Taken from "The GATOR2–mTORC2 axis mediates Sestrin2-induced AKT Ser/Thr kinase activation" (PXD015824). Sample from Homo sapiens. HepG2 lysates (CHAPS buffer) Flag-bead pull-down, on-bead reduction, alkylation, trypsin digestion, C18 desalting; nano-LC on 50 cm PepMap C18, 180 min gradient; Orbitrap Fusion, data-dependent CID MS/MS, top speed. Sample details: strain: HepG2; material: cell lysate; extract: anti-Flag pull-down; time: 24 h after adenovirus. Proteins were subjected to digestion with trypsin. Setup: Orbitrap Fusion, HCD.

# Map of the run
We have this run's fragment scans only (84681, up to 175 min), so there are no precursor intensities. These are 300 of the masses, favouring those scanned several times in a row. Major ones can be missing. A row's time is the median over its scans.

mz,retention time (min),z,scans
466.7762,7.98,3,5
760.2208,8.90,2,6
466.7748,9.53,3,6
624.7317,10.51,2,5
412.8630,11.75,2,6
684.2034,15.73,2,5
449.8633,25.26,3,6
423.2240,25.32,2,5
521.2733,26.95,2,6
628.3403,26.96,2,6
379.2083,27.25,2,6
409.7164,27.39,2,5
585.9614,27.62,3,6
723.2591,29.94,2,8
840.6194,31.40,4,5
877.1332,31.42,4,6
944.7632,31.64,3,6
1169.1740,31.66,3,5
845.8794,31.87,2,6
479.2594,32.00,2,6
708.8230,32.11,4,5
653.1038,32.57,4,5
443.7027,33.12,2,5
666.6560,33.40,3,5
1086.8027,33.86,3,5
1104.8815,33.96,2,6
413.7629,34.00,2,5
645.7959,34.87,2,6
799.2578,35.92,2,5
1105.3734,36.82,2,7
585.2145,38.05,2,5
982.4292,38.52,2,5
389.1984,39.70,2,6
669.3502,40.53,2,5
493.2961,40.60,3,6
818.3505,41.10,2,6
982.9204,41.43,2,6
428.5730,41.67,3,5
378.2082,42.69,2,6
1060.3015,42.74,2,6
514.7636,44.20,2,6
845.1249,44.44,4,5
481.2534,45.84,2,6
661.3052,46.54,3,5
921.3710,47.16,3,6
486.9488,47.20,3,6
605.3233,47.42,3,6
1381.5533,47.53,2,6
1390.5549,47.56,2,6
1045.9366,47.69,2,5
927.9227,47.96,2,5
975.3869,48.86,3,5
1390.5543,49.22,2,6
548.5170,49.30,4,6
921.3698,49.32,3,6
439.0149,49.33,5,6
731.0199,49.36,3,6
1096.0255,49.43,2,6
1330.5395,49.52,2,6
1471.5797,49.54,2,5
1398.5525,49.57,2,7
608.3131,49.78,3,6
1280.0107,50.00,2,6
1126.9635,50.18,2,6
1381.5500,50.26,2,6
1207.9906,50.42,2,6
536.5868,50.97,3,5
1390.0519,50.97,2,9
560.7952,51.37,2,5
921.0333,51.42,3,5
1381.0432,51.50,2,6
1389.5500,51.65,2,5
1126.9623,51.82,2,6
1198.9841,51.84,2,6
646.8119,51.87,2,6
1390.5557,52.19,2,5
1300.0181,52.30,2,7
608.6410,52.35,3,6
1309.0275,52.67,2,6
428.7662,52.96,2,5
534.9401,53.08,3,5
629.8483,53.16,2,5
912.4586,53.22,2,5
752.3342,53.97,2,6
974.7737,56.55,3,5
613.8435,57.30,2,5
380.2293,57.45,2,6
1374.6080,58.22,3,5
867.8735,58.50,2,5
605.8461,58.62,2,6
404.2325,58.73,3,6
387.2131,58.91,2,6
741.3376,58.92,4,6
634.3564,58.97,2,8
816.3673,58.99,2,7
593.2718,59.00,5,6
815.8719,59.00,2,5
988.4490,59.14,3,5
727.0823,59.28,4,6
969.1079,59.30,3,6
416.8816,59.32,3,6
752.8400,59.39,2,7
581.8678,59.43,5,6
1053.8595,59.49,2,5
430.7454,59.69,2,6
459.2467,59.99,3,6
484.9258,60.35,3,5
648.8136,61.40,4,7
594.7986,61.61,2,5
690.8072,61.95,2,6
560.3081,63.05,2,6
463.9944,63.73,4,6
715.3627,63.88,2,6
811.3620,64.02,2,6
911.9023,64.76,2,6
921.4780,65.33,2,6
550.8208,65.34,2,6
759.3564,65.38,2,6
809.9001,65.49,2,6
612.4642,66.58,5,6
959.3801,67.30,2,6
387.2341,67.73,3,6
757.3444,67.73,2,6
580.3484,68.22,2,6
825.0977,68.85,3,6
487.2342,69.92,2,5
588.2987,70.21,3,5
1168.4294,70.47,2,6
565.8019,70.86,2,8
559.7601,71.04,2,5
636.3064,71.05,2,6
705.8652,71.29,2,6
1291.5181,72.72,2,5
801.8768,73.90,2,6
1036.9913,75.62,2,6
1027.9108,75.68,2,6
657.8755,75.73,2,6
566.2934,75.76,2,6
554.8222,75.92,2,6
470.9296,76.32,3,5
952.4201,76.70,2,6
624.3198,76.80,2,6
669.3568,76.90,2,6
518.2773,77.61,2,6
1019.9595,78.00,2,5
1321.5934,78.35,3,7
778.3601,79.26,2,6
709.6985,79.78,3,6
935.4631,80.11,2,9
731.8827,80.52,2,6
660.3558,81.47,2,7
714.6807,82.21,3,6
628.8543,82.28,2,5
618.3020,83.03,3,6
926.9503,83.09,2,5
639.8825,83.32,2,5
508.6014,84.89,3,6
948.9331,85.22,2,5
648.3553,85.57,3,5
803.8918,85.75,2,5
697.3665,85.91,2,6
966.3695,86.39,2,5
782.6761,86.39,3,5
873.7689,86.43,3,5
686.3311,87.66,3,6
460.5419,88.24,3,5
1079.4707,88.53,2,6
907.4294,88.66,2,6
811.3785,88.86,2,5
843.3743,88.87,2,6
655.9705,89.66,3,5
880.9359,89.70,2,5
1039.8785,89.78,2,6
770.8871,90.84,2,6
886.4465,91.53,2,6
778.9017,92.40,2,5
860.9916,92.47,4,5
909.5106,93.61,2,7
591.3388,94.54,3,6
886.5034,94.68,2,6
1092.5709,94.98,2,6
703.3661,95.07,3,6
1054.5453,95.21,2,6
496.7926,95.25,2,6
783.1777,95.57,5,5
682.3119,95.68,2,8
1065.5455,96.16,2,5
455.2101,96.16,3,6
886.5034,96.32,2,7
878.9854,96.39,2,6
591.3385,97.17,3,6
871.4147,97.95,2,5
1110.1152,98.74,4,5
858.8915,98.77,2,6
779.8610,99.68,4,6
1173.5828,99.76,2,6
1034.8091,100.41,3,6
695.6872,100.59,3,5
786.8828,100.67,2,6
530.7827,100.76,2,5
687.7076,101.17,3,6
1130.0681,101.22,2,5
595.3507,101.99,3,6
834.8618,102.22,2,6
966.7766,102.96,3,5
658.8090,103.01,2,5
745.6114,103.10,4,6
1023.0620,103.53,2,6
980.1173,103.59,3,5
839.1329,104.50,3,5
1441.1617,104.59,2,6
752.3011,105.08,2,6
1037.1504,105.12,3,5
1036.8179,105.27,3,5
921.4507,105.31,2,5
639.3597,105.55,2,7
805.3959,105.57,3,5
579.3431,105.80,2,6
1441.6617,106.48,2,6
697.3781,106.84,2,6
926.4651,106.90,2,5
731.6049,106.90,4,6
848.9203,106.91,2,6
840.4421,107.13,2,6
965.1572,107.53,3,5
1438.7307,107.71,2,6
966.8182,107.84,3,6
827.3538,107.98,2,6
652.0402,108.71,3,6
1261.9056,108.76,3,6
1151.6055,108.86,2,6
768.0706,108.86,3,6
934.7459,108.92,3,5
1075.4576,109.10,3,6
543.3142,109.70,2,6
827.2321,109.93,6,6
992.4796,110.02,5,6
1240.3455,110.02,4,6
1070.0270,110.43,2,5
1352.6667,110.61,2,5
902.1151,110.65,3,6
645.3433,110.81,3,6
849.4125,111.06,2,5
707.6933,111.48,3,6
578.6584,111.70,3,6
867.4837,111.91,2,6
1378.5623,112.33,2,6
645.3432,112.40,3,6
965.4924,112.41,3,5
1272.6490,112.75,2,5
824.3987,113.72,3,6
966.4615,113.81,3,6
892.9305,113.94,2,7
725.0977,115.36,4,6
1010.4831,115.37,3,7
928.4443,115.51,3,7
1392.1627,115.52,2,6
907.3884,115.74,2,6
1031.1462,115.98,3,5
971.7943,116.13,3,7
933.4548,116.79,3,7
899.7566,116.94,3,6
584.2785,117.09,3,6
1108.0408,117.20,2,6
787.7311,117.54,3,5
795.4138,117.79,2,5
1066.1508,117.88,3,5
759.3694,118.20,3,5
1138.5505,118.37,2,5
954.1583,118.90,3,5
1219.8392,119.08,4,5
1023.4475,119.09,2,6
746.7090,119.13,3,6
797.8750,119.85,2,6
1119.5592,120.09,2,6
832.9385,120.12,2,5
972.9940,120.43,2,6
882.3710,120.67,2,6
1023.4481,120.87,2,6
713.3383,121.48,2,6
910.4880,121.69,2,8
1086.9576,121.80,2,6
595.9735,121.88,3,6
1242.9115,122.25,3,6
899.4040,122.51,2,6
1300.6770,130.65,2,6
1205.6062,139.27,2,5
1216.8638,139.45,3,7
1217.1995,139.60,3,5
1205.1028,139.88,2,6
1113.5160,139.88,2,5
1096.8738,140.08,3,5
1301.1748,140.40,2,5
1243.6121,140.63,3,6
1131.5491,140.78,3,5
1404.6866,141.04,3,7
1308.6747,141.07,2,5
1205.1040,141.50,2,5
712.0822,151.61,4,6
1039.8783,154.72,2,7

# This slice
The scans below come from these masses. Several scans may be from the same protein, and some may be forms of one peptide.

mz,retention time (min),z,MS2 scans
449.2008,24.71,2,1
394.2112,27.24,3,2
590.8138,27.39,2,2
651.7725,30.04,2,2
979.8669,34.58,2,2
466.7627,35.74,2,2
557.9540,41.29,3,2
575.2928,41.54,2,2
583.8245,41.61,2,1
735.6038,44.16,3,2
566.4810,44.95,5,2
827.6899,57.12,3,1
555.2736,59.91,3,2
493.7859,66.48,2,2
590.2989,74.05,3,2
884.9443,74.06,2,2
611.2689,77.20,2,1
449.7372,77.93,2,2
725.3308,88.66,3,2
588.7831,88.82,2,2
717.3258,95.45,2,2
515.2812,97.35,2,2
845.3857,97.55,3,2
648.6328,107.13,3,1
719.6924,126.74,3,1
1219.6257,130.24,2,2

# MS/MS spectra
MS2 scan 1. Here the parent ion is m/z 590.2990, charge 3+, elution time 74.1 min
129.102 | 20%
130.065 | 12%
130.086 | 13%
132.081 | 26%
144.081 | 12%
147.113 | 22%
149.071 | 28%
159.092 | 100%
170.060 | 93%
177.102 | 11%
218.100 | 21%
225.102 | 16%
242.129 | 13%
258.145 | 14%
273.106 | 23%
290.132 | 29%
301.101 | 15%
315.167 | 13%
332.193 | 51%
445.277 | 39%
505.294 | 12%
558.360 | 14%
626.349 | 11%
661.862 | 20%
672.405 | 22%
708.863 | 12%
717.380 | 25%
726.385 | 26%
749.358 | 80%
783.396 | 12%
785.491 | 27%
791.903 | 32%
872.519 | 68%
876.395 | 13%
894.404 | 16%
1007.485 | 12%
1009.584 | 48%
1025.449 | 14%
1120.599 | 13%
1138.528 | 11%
Match: WMEANQHSLNILGQK
Confidence: secure
Explained peaks: 129.10 -> y1-18; 130.09 -> y1-17; 147.11 -> y1; 159.09 -> immonium W; 258.15 -> y2-17; 290.13 -> a2; 315.17 -> y3-17; 332.19 -> y3; 445.28 -> y4; 505.29 -> y9^2; 558.36 -> y5; 626.35 -> y11^2; 661.86 -> y12^2; 672.41 -> y6; 717.38 -> y13-18^2; 726.39 -> y13^2; 783.40 -> y14-17^2; 785.49 -> y7; 791.90 -> y14^2; 872.52 -> y8; 1009.58 -> y9

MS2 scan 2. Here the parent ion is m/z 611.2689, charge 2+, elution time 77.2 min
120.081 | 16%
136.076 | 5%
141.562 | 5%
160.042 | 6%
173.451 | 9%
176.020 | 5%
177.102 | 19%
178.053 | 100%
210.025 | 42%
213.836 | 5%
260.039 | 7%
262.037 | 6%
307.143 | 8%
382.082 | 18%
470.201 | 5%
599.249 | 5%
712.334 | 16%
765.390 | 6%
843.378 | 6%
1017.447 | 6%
Match: GFSSMLEYC[+57.0215]K
Confidence: secure
Explained peaks: 120.08 -> immonium F; 136.08 -> immonium Y; 177.10 -> a2; 307.14 -> y2; 470.20 -> y3; 599.25 -> y4; 712.33 -> y5; 843.38 -> y6; 1017.45 -> y8

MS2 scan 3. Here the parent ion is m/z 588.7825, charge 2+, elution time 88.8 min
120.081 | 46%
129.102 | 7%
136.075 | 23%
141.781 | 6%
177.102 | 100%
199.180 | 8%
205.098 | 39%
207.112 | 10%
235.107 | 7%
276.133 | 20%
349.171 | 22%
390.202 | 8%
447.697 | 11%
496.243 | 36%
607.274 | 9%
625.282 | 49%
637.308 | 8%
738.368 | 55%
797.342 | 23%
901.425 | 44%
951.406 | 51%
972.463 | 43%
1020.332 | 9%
Match: GFAYIEFSDK
Confidence: secure
Explained peaks: 120.08 -> immonium F; 129.10 -> y1-18; 136.08 -> immonium Y; 177.10 -> a2; 205.10 -> b2; 207.11 -> int. AY-28; 235.11 -> int. AY; 276.13 -> b3; 349.17 -> y3; 390.20 -> int. IEF; 496.24 -> y4; 607.27 -> y5-18; 625.28 -> y5; 738.37 -> y6; 901.43 -> y7; 972.46 -> y8

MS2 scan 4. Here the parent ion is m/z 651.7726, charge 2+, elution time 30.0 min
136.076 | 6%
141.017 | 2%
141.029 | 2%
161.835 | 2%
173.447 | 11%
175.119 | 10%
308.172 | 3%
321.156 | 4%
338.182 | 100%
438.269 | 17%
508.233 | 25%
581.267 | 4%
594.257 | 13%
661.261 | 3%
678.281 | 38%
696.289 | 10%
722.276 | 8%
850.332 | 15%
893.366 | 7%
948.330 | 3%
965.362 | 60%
Match: DGDYRDQDYR
Confidence: secure
Explained peaks: 136.08 -> immonium Y; 175.12 -> y1; 321.16 -> y2-17; 338.18 -> y2; 508.23 -> y7^2; 581.27 -> y4; 594.26 -> y9^2; 678.28 -> y5-18; 696.29 -> y5; 722.28 -> b6; 850.33 -> b7; 948.33 -> b8-17; 965.36 -> b8

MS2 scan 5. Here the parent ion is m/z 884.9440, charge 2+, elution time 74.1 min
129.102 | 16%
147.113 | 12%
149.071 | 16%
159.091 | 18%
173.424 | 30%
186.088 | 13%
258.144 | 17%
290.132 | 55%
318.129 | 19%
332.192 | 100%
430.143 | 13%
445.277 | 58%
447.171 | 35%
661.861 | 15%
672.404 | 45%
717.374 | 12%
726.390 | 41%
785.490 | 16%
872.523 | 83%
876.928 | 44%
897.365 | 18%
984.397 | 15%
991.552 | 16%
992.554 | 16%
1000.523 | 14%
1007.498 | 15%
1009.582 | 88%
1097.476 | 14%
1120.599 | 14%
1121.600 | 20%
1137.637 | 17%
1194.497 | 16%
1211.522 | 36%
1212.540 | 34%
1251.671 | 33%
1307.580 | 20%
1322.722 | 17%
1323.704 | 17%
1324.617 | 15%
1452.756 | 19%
Same neutral mass as scan 1, at another charge and at about the same time. Shared peaks include scan 1's y3, y4, y6, y7, y8, y9, y12^2 and y13^2.
Match: WMEANQHSLNILGQK
Confidence: secure
Explained peaks: 129.10 -> y1-18; 147.11 -> y1; 159.09 -> immonium W; 186.09 -> int. AN; 258.14 -> y2-17; 290.13 -> a2; 318.13 -> b2; 332.19 -> y3; 445.28 -> y4; 447.17 -> b3; 661.86 -> y12^2; 672.40 -> y6; 717.37 -> y13-18^2; 726.39 -> y13^2; 785.49 -> y7; 872.52 -> y8; 897.37 -> b7; 984.40 -> b8; 991.55 -> y9-18; 992.55 -> y9-17; 1009.58 -> y9; 1097.48 -> b9; 1120.60 -> y10-17; 1121.60 -> y10-17 isotope; 1137.64 -> y10; 1194.50 -> b10-17; 1211.52 -> b10; 1251.67 -> y11; 1307.58 -> b11-17; 1322.72 -> y12; 1324.62 -> b11

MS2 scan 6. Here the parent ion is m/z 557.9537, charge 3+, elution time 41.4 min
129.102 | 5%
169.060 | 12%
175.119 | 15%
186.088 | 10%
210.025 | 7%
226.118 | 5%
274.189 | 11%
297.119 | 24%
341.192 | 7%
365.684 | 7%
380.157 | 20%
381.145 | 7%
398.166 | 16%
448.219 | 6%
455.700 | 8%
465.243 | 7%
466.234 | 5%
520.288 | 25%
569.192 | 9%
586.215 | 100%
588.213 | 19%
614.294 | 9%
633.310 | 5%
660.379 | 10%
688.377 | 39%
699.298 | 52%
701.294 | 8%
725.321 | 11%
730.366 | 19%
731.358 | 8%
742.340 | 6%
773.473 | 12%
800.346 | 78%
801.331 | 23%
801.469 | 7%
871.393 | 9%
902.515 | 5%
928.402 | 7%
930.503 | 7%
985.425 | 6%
Match: RTYVPALEQSADGHK
Confidence: probable
Explained peaks: 129.10 -> y1-18; 341.19 -> y3; 520.29 -> b4; 614.29 -> y6; 660.38 -> a6; 688.38 -> b6; 725.32 -> y7-17; 742.34 -> y7; 801.47 -> b7; 871.39 -> y8; 902.52 -> a8; 930.50 -> b8

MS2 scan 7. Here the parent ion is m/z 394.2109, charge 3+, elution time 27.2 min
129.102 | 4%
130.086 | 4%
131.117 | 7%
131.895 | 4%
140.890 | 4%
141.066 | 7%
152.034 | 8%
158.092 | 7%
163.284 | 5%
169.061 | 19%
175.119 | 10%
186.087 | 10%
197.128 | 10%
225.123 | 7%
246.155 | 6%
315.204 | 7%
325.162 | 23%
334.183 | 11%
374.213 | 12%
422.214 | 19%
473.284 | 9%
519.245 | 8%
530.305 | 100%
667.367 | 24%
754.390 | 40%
Match: GQLQSHGVQAR
Confidence: secure
Explained peaks: 158.09 -> a2; 169.06 -> b2-17; 175.12 -> y1; 186.09 -> b2; 246.16 -> y2; 334.18 -> y6^2; 374.21 -> y3; 422.21 -> int. HGVQ; 473.28 -> y4; 530.31 -> y5; 667.37 -> y6; 754.39 -> y7

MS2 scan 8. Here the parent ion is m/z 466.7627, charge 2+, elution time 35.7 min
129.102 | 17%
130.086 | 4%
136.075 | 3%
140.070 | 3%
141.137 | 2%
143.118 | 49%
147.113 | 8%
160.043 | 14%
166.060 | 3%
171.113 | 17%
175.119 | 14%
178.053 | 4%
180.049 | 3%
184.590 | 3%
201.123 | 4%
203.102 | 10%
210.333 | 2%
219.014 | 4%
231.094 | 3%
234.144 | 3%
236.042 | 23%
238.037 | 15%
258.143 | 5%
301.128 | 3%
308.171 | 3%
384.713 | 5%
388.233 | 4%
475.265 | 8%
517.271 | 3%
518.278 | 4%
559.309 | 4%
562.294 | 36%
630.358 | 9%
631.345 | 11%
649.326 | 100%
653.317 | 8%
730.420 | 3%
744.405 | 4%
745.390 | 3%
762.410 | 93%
Match: AVLSSSNVR
Confidence: secure
Explained peaks: 143.12 -> a2; 171.11 -> b2; 175.12 -> y1; 201.12 -> int. LS; 388.23 -> y3; 475.27 -> y4; 562.29 -> y5; 649.33 -> y6; 744.41 -> y7-18; 745.39 -> y7-17; 762.41 -> y7

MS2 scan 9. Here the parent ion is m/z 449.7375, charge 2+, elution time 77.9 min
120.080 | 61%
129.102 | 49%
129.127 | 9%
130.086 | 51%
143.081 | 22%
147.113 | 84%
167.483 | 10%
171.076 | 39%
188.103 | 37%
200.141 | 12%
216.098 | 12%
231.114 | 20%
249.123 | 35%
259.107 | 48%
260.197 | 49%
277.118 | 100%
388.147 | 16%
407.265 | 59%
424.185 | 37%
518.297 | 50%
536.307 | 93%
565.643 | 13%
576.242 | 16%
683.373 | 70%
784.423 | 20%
Match: NTFEFLK
Confidence: secure
Explained peaks: 120.08 -> immonium F; 129.10 -> y1-18; 130.09 -> y1-17; 147.11 -> y1; 188.10 -> a2; 216.10 -> b2; 231.11 -> int. TF-18; 249.12 -> int. TF; 259.11 -> int. FE-18; 260.20 -> y2; 277.12 -> int. FE; 407.27 -> y3; 424.19 -> int. FEF; 518.30 -> y4-18; 536.31 -> y4; 683.37 -> y5; 784.42 -> y6

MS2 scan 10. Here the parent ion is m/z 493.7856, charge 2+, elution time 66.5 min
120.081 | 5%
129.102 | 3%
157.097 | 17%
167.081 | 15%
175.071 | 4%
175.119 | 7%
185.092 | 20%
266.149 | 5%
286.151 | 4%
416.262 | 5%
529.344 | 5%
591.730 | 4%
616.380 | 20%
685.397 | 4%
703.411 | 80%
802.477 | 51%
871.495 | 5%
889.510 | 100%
Match: SPVSSLQIR
Confidence: probable
Explained peaks: 157.10 -> a2; 167.08 -> b2-18; 175.07 -> int. SS; 175.12 -> y1; 185.09 -> b2; 266.15 -> b3-18; 416.26 -> y3; 529.34 -> y4; 616.38 -> y5; 685.40 -> y6-18; 703.41 -> y6; 802.48 -> y7

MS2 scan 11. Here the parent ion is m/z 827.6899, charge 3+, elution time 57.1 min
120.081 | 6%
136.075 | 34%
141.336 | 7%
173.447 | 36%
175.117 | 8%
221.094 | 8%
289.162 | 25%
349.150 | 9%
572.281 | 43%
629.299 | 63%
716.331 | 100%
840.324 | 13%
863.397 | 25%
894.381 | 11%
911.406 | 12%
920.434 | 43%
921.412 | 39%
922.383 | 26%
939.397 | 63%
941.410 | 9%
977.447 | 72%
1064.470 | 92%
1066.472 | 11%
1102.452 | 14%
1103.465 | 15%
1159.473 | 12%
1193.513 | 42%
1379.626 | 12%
Match: no peptide assigned
A peptide near this m/z would explain some peaks: QDHPSSMGVYGQESGGFSGPGENR [z=3] - 175.12 -> y1; 289.16 -> y2; 572.28 -> y5; 629.30 -> y6; 716.33 -> y7; 863.40 -> y8; 939.40 -> b9; 977.45 -> y10; 1064.47 -> y11; 1193.51 -> y12

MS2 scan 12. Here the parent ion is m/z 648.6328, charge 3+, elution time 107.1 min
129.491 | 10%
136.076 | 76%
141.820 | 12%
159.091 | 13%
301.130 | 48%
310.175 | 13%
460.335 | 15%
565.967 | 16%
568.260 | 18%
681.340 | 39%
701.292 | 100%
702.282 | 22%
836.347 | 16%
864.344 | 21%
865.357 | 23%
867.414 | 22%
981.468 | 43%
Match: HYSPTDYVNWLEEYK
Confidence: secure
Explained peaks: 136.08 -> immonium Y; 159.09 -> immonium W; 301.13 -> b2; 310.18 -> y2; 568.26 -> y4; 681.34 -> y5; 701.29 -> b6; 864.34 -> b7; 867.41 -> y6; 981.47 -> y7

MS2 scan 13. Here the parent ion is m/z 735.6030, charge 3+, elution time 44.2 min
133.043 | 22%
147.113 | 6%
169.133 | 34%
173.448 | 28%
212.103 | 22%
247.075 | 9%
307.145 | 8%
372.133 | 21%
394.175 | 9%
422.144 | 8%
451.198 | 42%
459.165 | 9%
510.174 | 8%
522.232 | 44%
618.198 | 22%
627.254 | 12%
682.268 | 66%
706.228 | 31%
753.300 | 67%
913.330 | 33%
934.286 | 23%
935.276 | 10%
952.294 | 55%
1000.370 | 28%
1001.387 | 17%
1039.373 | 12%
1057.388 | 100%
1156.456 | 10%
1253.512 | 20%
Match: MDPNC[+57.0215]SC[+57.0215]SPVGSC[+57.0215]AC[+57.0215]AGSC[+57.0215]K
Confidence: secure
Explained peaks: 133.04 -> immonium C(cam); 147.11 -> y1; 212.10 -> int. PN; 247.08 -> b2; 307.15 -> y2; 372.13 -> int. PNC[+57.0215]; 394.18 -> y3; 451.20 -> y4; 459.17 -> int. PNC[+57.0215]S; 522.23 -> y5; 618.20 -> b5; 627.25 -> y12^2; 682.27 -> y6; 706.23 -> int. PNC[+57.0215]SC[+57.0215]S; 753.30 -> y7; 913.33 -> y8; 934.29 -> b8-18; 935.28 -> b8-17; 952.29 -> b8; 1000.37 -> y9; 1039.37 -> y10-18; 1057.39 -> y10; 1156.46 -> y11; 1253.51 -> y12

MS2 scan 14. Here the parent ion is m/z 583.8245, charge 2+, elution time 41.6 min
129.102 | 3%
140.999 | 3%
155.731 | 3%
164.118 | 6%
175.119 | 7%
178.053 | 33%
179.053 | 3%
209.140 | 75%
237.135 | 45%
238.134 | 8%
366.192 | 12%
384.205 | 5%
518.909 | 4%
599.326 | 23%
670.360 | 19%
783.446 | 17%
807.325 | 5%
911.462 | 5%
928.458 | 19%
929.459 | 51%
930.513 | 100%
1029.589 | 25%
Match: HVFLAPQQAR
Confidence: secure
Explained peaks: 175.12 -> y1; 209.14 -> a2; 237.14 -> b2; 366.19 -> b3-18; 384.21 -> b3; 599.33 -> y5; 670.36 -> y6; 783.45 -> y7; 930.51 -> y8; 1029.59 -> y9

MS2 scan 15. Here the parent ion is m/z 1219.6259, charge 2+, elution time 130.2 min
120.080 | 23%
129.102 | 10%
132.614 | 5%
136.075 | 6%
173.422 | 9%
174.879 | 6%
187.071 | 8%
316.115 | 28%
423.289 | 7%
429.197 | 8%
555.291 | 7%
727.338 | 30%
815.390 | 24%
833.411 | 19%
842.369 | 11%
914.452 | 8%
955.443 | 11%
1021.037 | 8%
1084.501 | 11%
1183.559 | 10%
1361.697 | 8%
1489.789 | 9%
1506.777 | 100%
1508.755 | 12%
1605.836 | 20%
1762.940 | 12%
Match: no confident match

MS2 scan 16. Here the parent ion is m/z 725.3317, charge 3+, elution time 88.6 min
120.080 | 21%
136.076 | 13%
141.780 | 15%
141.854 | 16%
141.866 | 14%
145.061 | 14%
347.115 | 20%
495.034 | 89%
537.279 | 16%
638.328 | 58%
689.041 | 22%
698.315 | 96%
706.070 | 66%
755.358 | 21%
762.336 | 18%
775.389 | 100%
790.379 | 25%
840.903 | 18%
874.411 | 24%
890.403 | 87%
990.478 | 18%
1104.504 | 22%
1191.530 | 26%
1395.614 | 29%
Match: SGSDFTALGFSDVDHTYAQR
Confidence: secure
Explained peaks: 120.08 -> immonium F; 136.08 -> immonium Y; 145.06 -> b2; 347.12 -> b4; 537.28 -> y4; 638.33 -> y5; 698.32 -> y12^2; 775.39 -> y6; 790.38 -> y14^2; 840.90 -> y15^2; 890.40 -> y7; 1104.50 -> y9; 1191.53 -> y10; 1395.61 -> y12

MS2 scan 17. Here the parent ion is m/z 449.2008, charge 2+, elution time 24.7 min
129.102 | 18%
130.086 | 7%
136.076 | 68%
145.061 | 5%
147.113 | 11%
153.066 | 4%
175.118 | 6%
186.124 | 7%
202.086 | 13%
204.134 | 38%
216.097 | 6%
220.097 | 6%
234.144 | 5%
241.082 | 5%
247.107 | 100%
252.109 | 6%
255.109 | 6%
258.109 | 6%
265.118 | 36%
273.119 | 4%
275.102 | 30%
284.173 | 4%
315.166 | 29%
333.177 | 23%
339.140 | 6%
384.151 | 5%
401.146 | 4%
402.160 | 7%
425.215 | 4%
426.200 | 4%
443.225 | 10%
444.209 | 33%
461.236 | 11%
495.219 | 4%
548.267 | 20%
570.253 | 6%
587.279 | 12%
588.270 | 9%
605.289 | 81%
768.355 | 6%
Match: EYGSQEGK
Confidence: secure
Explained peaks: 129.10 -> y1-18; 130.09 -> y1-17; 136.08 -> immonium Y; 145.06 -> int. GS; 147.11 -> y1; 186.12 -> y2-18; 204.13 -> y2; 216.10 -> int. SQ; 255.11 -> int. GSQ-18; 258.11 -> int. QE; 265.12 -> a2; 273.12 -> int. GSQ; 275.10 -> b2-18; 315.17 -> y3-18; 333.18 -> y3; 402.16 -> int. GSQE; 443.23 -> y4-18; 444.21 -> y4-17; 461.24 -> y4; 548.27 -> y5; 587.28 -> y6-18; 605.29 -> y6; 768.36 -> y7

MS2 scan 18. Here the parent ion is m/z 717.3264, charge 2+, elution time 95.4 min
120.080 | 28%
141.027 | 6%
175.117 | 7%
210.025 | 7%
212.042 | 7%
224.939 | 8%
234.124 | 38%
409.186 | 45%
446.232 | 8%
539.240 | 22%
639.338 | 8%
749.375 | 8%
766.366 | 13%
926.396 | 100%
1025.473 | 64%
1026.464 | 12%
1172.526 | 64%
Match: NFFVC[+57.0215]QVC[+57.0215]GFR
Confidence: secure
Explained peaks: 120.08 -> immonium F; 175.12 -> y1; 234.12 -> a2; 409.19 -> b3; 539.24 -> y4; 766.37 -> y6; 926.40 -> y7; 1025.47 -> y8; 1172.53 -> y9

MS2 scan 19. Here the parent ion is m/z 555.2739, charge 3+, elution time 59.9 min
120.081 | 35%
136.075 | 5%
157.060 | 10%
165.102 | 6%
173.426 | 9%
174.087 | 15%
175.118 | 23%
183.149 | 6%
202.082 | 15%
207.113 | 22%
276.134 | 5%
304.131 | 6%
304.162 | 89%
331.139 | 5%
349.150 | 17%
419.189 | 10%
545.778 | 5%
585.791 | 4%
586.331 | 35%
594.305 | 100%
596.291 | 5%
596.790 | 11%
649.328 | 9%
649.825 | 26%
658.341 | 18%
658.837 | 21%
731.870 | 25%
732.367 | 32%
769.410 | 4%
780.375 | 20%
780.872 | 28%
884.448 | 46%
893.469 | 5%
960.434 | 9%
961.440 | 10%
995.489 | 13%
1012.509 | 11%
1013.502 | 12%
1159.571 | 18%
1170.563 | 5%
Match: NSFQPISSLRDDER
Confidence: secure
Explained peaks: 120.08 -> immonium F; 174.09 -> a2; 175.12 -> y1; 202.08 -> b2; 276.13 -> int. FQ; 304.16 -> y2; 331.14 -> b3-18; 349.15 -> b3; 419.19 -> y3; 545.78 -> y9^2; 585.79 -> y10-17^2; 594.31 -> y10^2; 649.33 -> y11-18^2; 649.83 -> y11-17^2; 658.34 -> y11^2; 658.84 -> y11^2 isotope; 731.87 -> y12^2; 732.37 -> y12^2 isotope; 960.43 -> y8-17; 961.44 -> y8-17 isotope

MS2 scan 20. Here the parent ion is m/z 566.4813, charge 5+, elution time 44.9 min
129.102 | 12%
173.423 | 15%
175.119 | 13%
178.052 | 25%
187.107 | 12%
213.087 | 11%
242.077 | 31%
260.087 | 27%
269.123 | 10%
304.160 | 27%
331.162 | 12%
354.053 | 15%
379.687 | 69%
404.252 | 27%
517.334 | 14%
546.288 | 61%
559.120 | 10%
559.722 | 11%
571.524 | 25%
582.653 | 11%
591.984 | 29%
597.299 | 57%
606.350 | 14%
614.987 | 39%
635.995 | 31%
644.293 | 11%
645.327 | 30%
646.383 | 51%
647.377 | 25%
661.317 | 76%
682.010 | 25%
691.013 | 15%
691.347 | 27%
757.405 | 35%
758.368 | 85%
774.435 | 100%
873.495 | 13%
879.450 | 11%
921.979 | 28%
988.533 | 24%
Match: ERPVDREPVDREPVVC[+57.0215]HPDLEER
Confidence: probable
Explained peaks: 175.12 -> y1; 213.09 -> int. PD; 269.12 -> b2-17; 304.16 -> y2; 331.16 -> y5^2; 379.69 -> y6^2; 546.29 -> y4; 591.98 -> b15^3; 597.30 -> b5; 644.29 -> y5-17; 645.33 -> b16^3; 661.32 -> y5; 691.01 -> b17^3; 691.35 -> b17^3 isotope; 758.37 -> y6

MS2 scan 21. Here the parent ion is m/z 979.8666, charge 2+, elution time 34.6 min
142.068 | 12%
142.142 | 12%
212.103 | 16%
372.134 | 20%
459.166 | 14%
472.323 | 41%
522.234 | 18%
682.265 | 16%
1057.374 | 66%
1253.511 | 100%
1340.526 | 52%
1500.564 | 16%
Compared with scan 13, this peptide measures about 246.07 Da lighter. Recurring here: scan 13's y5, y6 and y12. Moved by the same mass: scan 13's b5 to 372.13 (b3 here).
Match: PNC[+57.0215]SC[+57.0215]SPVGSC[+57.0215]AC[+57.0215]AGSC[+57.0215]K
Confidence: probable
Explained peaks: 212.10 -> b2; 372.13 -> b3; 459.17 -> b4; 522.23 -> y5; 682.27 -> y6; 1253.51 -> y12; 1500.56 -> y14

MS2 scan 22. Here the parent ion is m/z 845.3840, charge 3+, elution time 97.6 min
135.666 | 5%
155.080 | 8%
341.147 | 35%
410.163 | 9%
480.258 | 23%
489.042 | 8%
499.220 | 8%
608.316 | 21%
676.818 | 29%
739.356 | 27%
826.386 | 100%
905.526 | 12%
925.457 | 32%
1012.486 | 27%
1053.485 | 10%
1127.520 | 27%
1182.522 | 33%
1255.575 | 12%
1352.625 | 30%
Match: GDPTGAGPEASLEPGADSVSMQAFSR
Confidence: probable
Explained peaks: 155.08 -> int. GP; 341.15 -> int. PGAD; 410.16 -> b5-18; 480.26 -> y4; 499.22 -> b6; 608.32 -> y5; 676.82 -> y13^2; 739.36 -> y6; 826.39 -> y7; 925.46 -> y8; 1012.49 -> y9; 1053.49 -> b12; 1127.52 -> y10; 1182.52 -> b13; 1255.58 -> y12; 1352.63 -> y13

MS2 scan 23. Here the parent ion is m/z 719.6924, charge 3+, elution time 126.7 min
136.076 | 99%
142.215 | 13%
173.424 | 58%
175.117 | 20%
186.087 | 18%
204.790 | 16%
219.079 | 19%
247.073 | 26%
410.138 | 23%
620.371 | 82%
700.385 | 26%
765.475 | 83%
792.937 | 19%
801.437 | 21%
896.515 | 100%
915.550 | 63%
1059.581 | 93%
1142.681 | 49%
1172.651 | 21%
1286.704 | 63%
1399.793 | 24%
Match: MDYYNALNLYMHQVLIR
Confidence: secure
Explained peaks: 136.08 -> immonium Y; 175.12 -> y1; 186.09 -> int. NA; 219.08 -> a2; 247.07 -> b2; 410.14 -> b3; 700.39 -> y11^2; 765.48 -> y6; 792.94 -> y13^2; 896.52 -> y7; 1059.58 -> y8; 1172.65 -> y9; 1286.70 -> y10; 1399.79 -> y11

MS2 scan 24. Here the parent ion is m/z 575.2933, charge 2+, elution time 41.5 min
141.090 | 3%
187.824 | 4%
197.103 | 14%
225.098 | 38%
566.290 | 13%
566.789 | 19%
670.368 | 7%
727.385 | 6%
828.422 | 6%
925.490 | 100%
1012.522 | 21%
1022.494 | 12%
Match: HSPTGPPGFPR
Confidence: secure
Explained peaks: 197.10 -> a2; 225.10 -> b2; 566.29 -> parent-18^2; 670.37 -> y6; 727.39 -> y7; 925.49 -> y9; 1012.52 -> y10

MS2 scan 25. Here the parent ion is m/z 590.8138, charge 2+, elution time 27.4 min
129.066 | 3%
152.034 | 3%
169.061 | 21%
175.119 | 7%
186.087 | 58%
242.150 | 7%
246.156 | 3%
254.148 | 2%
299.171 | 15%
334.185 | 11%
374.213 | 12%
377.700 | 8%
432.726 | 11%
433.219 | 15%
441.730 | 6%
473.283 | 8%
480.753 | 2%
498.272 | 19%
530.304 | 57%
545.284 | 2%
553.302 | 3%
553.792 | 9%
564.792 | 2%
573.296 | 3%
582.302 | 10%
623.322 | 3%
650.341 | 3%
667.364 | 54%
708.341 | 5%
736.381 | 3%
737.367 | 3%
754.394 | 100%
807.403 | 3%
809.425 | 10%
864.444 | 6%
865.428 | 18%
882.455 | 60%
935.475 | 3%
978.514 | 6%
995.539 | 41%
The same neutral mass as scan 7, at another charge and at about the same time. Shared peaks include scan 7's y1, y2, y3, y4, y5, y6, y6^2 and y7.
Match: GQLQSHGVQAR
Confidence: secure
Explained peaks: 169.06 -> b2-17; 175.12 -> y1; 186.09 -> b2; 242.15 -> int. QL; 246.16 -> y2; 299.17 -> b3; 334.19 -> y6^2; 374.21 -> y3; 377.70 -> y7^2; 432.73 -> y8-18^2; 433.22 -> y8-17^2; 441.73 -> y8^2; 473.28 -> y4; 498.27 -> y9^2; 530.30 -> y5; 553.79 -> y10-17^2; 582.30 -> parent-17^2; 650.34 -> y6-17; 667.36 -> y6; 708.34 -> b7; 736.38 -> y7-18; 737.37 -> y7-17; 754.39 -> y7; 807.40 -> b8; 864.44 -> y8-18; 865.43 -> y8-17; 882.46 -> y8; 935.48 -> b9; 978.51 -> y9-17; 995.54 -> y9

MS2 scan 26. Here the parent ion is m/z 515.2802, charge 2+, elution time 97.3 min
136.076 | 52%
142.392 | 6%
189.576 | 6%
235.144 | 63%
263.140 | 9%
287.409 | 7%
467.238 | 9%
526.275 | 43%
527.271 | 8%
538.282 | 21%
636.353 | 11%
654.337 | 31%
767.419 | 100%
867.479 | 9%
Match: YVLQGFFR
Confidence: favoured
Explained peaks: 136.08 -> immonium Y; 235.14 -> a2; 263.14 -> b2; 526.28 -> y4; 654.34 -> y5; 767.42 -> y6

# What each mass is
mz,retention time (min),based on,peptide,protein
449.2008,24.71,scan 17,EYGSQEGK,RBM10
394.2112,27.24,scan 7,GQLQSHGVQAR,RBM10
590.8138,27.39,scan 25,GQLQSHGVQAR,RBM10
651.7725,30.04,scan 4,DGDYRDQDYR,RBM10
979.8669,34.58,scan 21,PNC[+57.0215]SC[+57.0215]SPVGSC[+57.0215]AC[+57.0215]AGSC[+57.0215]K,MT1X
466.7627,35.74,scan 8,AVLSSSNVR,RBM10
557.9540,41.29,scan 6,RTYVPALEQSADGHK,RBM10
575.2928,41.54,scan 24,HSPTGPPGFPR,RBM10
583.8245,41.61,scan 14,HVFLAPQQAR,F2
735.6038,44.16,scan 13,MDPNC[+57.0215]SC[+57.0215]SPVGSC[+57.0215]AC[+57.0215]AGSC[+57.0215]K,MT1X
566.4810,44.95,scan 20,ERPVDREPVDREPVVC[+57.0215]HPDLEER,ASPSCR1
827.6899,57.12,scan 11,not assigned,-
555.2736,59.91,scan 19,NSFQPISSLRDDER,RBM10
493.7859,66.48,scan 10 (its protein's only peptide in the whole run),SPVSSLQIR,MLLT10 (rests on one peptide)
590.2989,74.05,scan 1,WMEANQHSLNILGQK,RBM10
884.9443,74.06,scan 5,WMEANQHSLNILGQK,RBM10
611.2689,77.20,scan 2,GFSSMLEYC[+57.0215]K,ZNF639
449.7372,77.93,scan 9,NTFEFLK,CLK3
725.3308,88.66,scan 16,SGSDFTALGFSDVDHTYAQR,MKLN1
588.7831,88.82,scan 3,GFAYIEFSDK,PABPN1 (or a close relative)
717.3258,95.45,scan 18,NFFVC[+57.0215]QVC[+57.0215]GFR,ZNF639
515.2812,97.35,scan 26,YVLQGFFR (uncertain),"ASPSCR1, if the peptide is right"
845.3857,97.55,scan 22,GDPTGAGPEASLEPGADSVSMQAFSR,RBM10
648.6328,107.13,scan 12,HYSPTDYVNWLEEYK,FBXO21
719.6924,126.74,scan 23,MDYYNALNLYMHQVLIR,FBXO21
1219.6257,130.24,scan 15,not assigned,-

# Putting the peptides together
- Scans 1, 4, 5, 6, 7, 8, 17, 19, 22, 24 and 25: 9 peptides of RNA-binding protein 10 (RBM10, P98175). These scans cover residues 47-54, 88-108, 147-157, 187-201, 324-332, 473-498, 613-627 and 671-684 of its 930 residues.
- Scans 2 and 18: 2 peptides of Zinc finger protein 639 (ZNF639, Q9UID6). These scans cover residues 372-382 and 411-420 of its 485 residues.
- Scans 12 and 23: 2 peptides of F-box only protein 21 (FBXO21, O94952). These scans cover residues 87-101 and 280-296 of its 628 residues.
- Scans 13 and 21: 2 peptides of Metallothionein-1X (MT1X, P80297). These scans cover residues 1-20 of its 61 residues.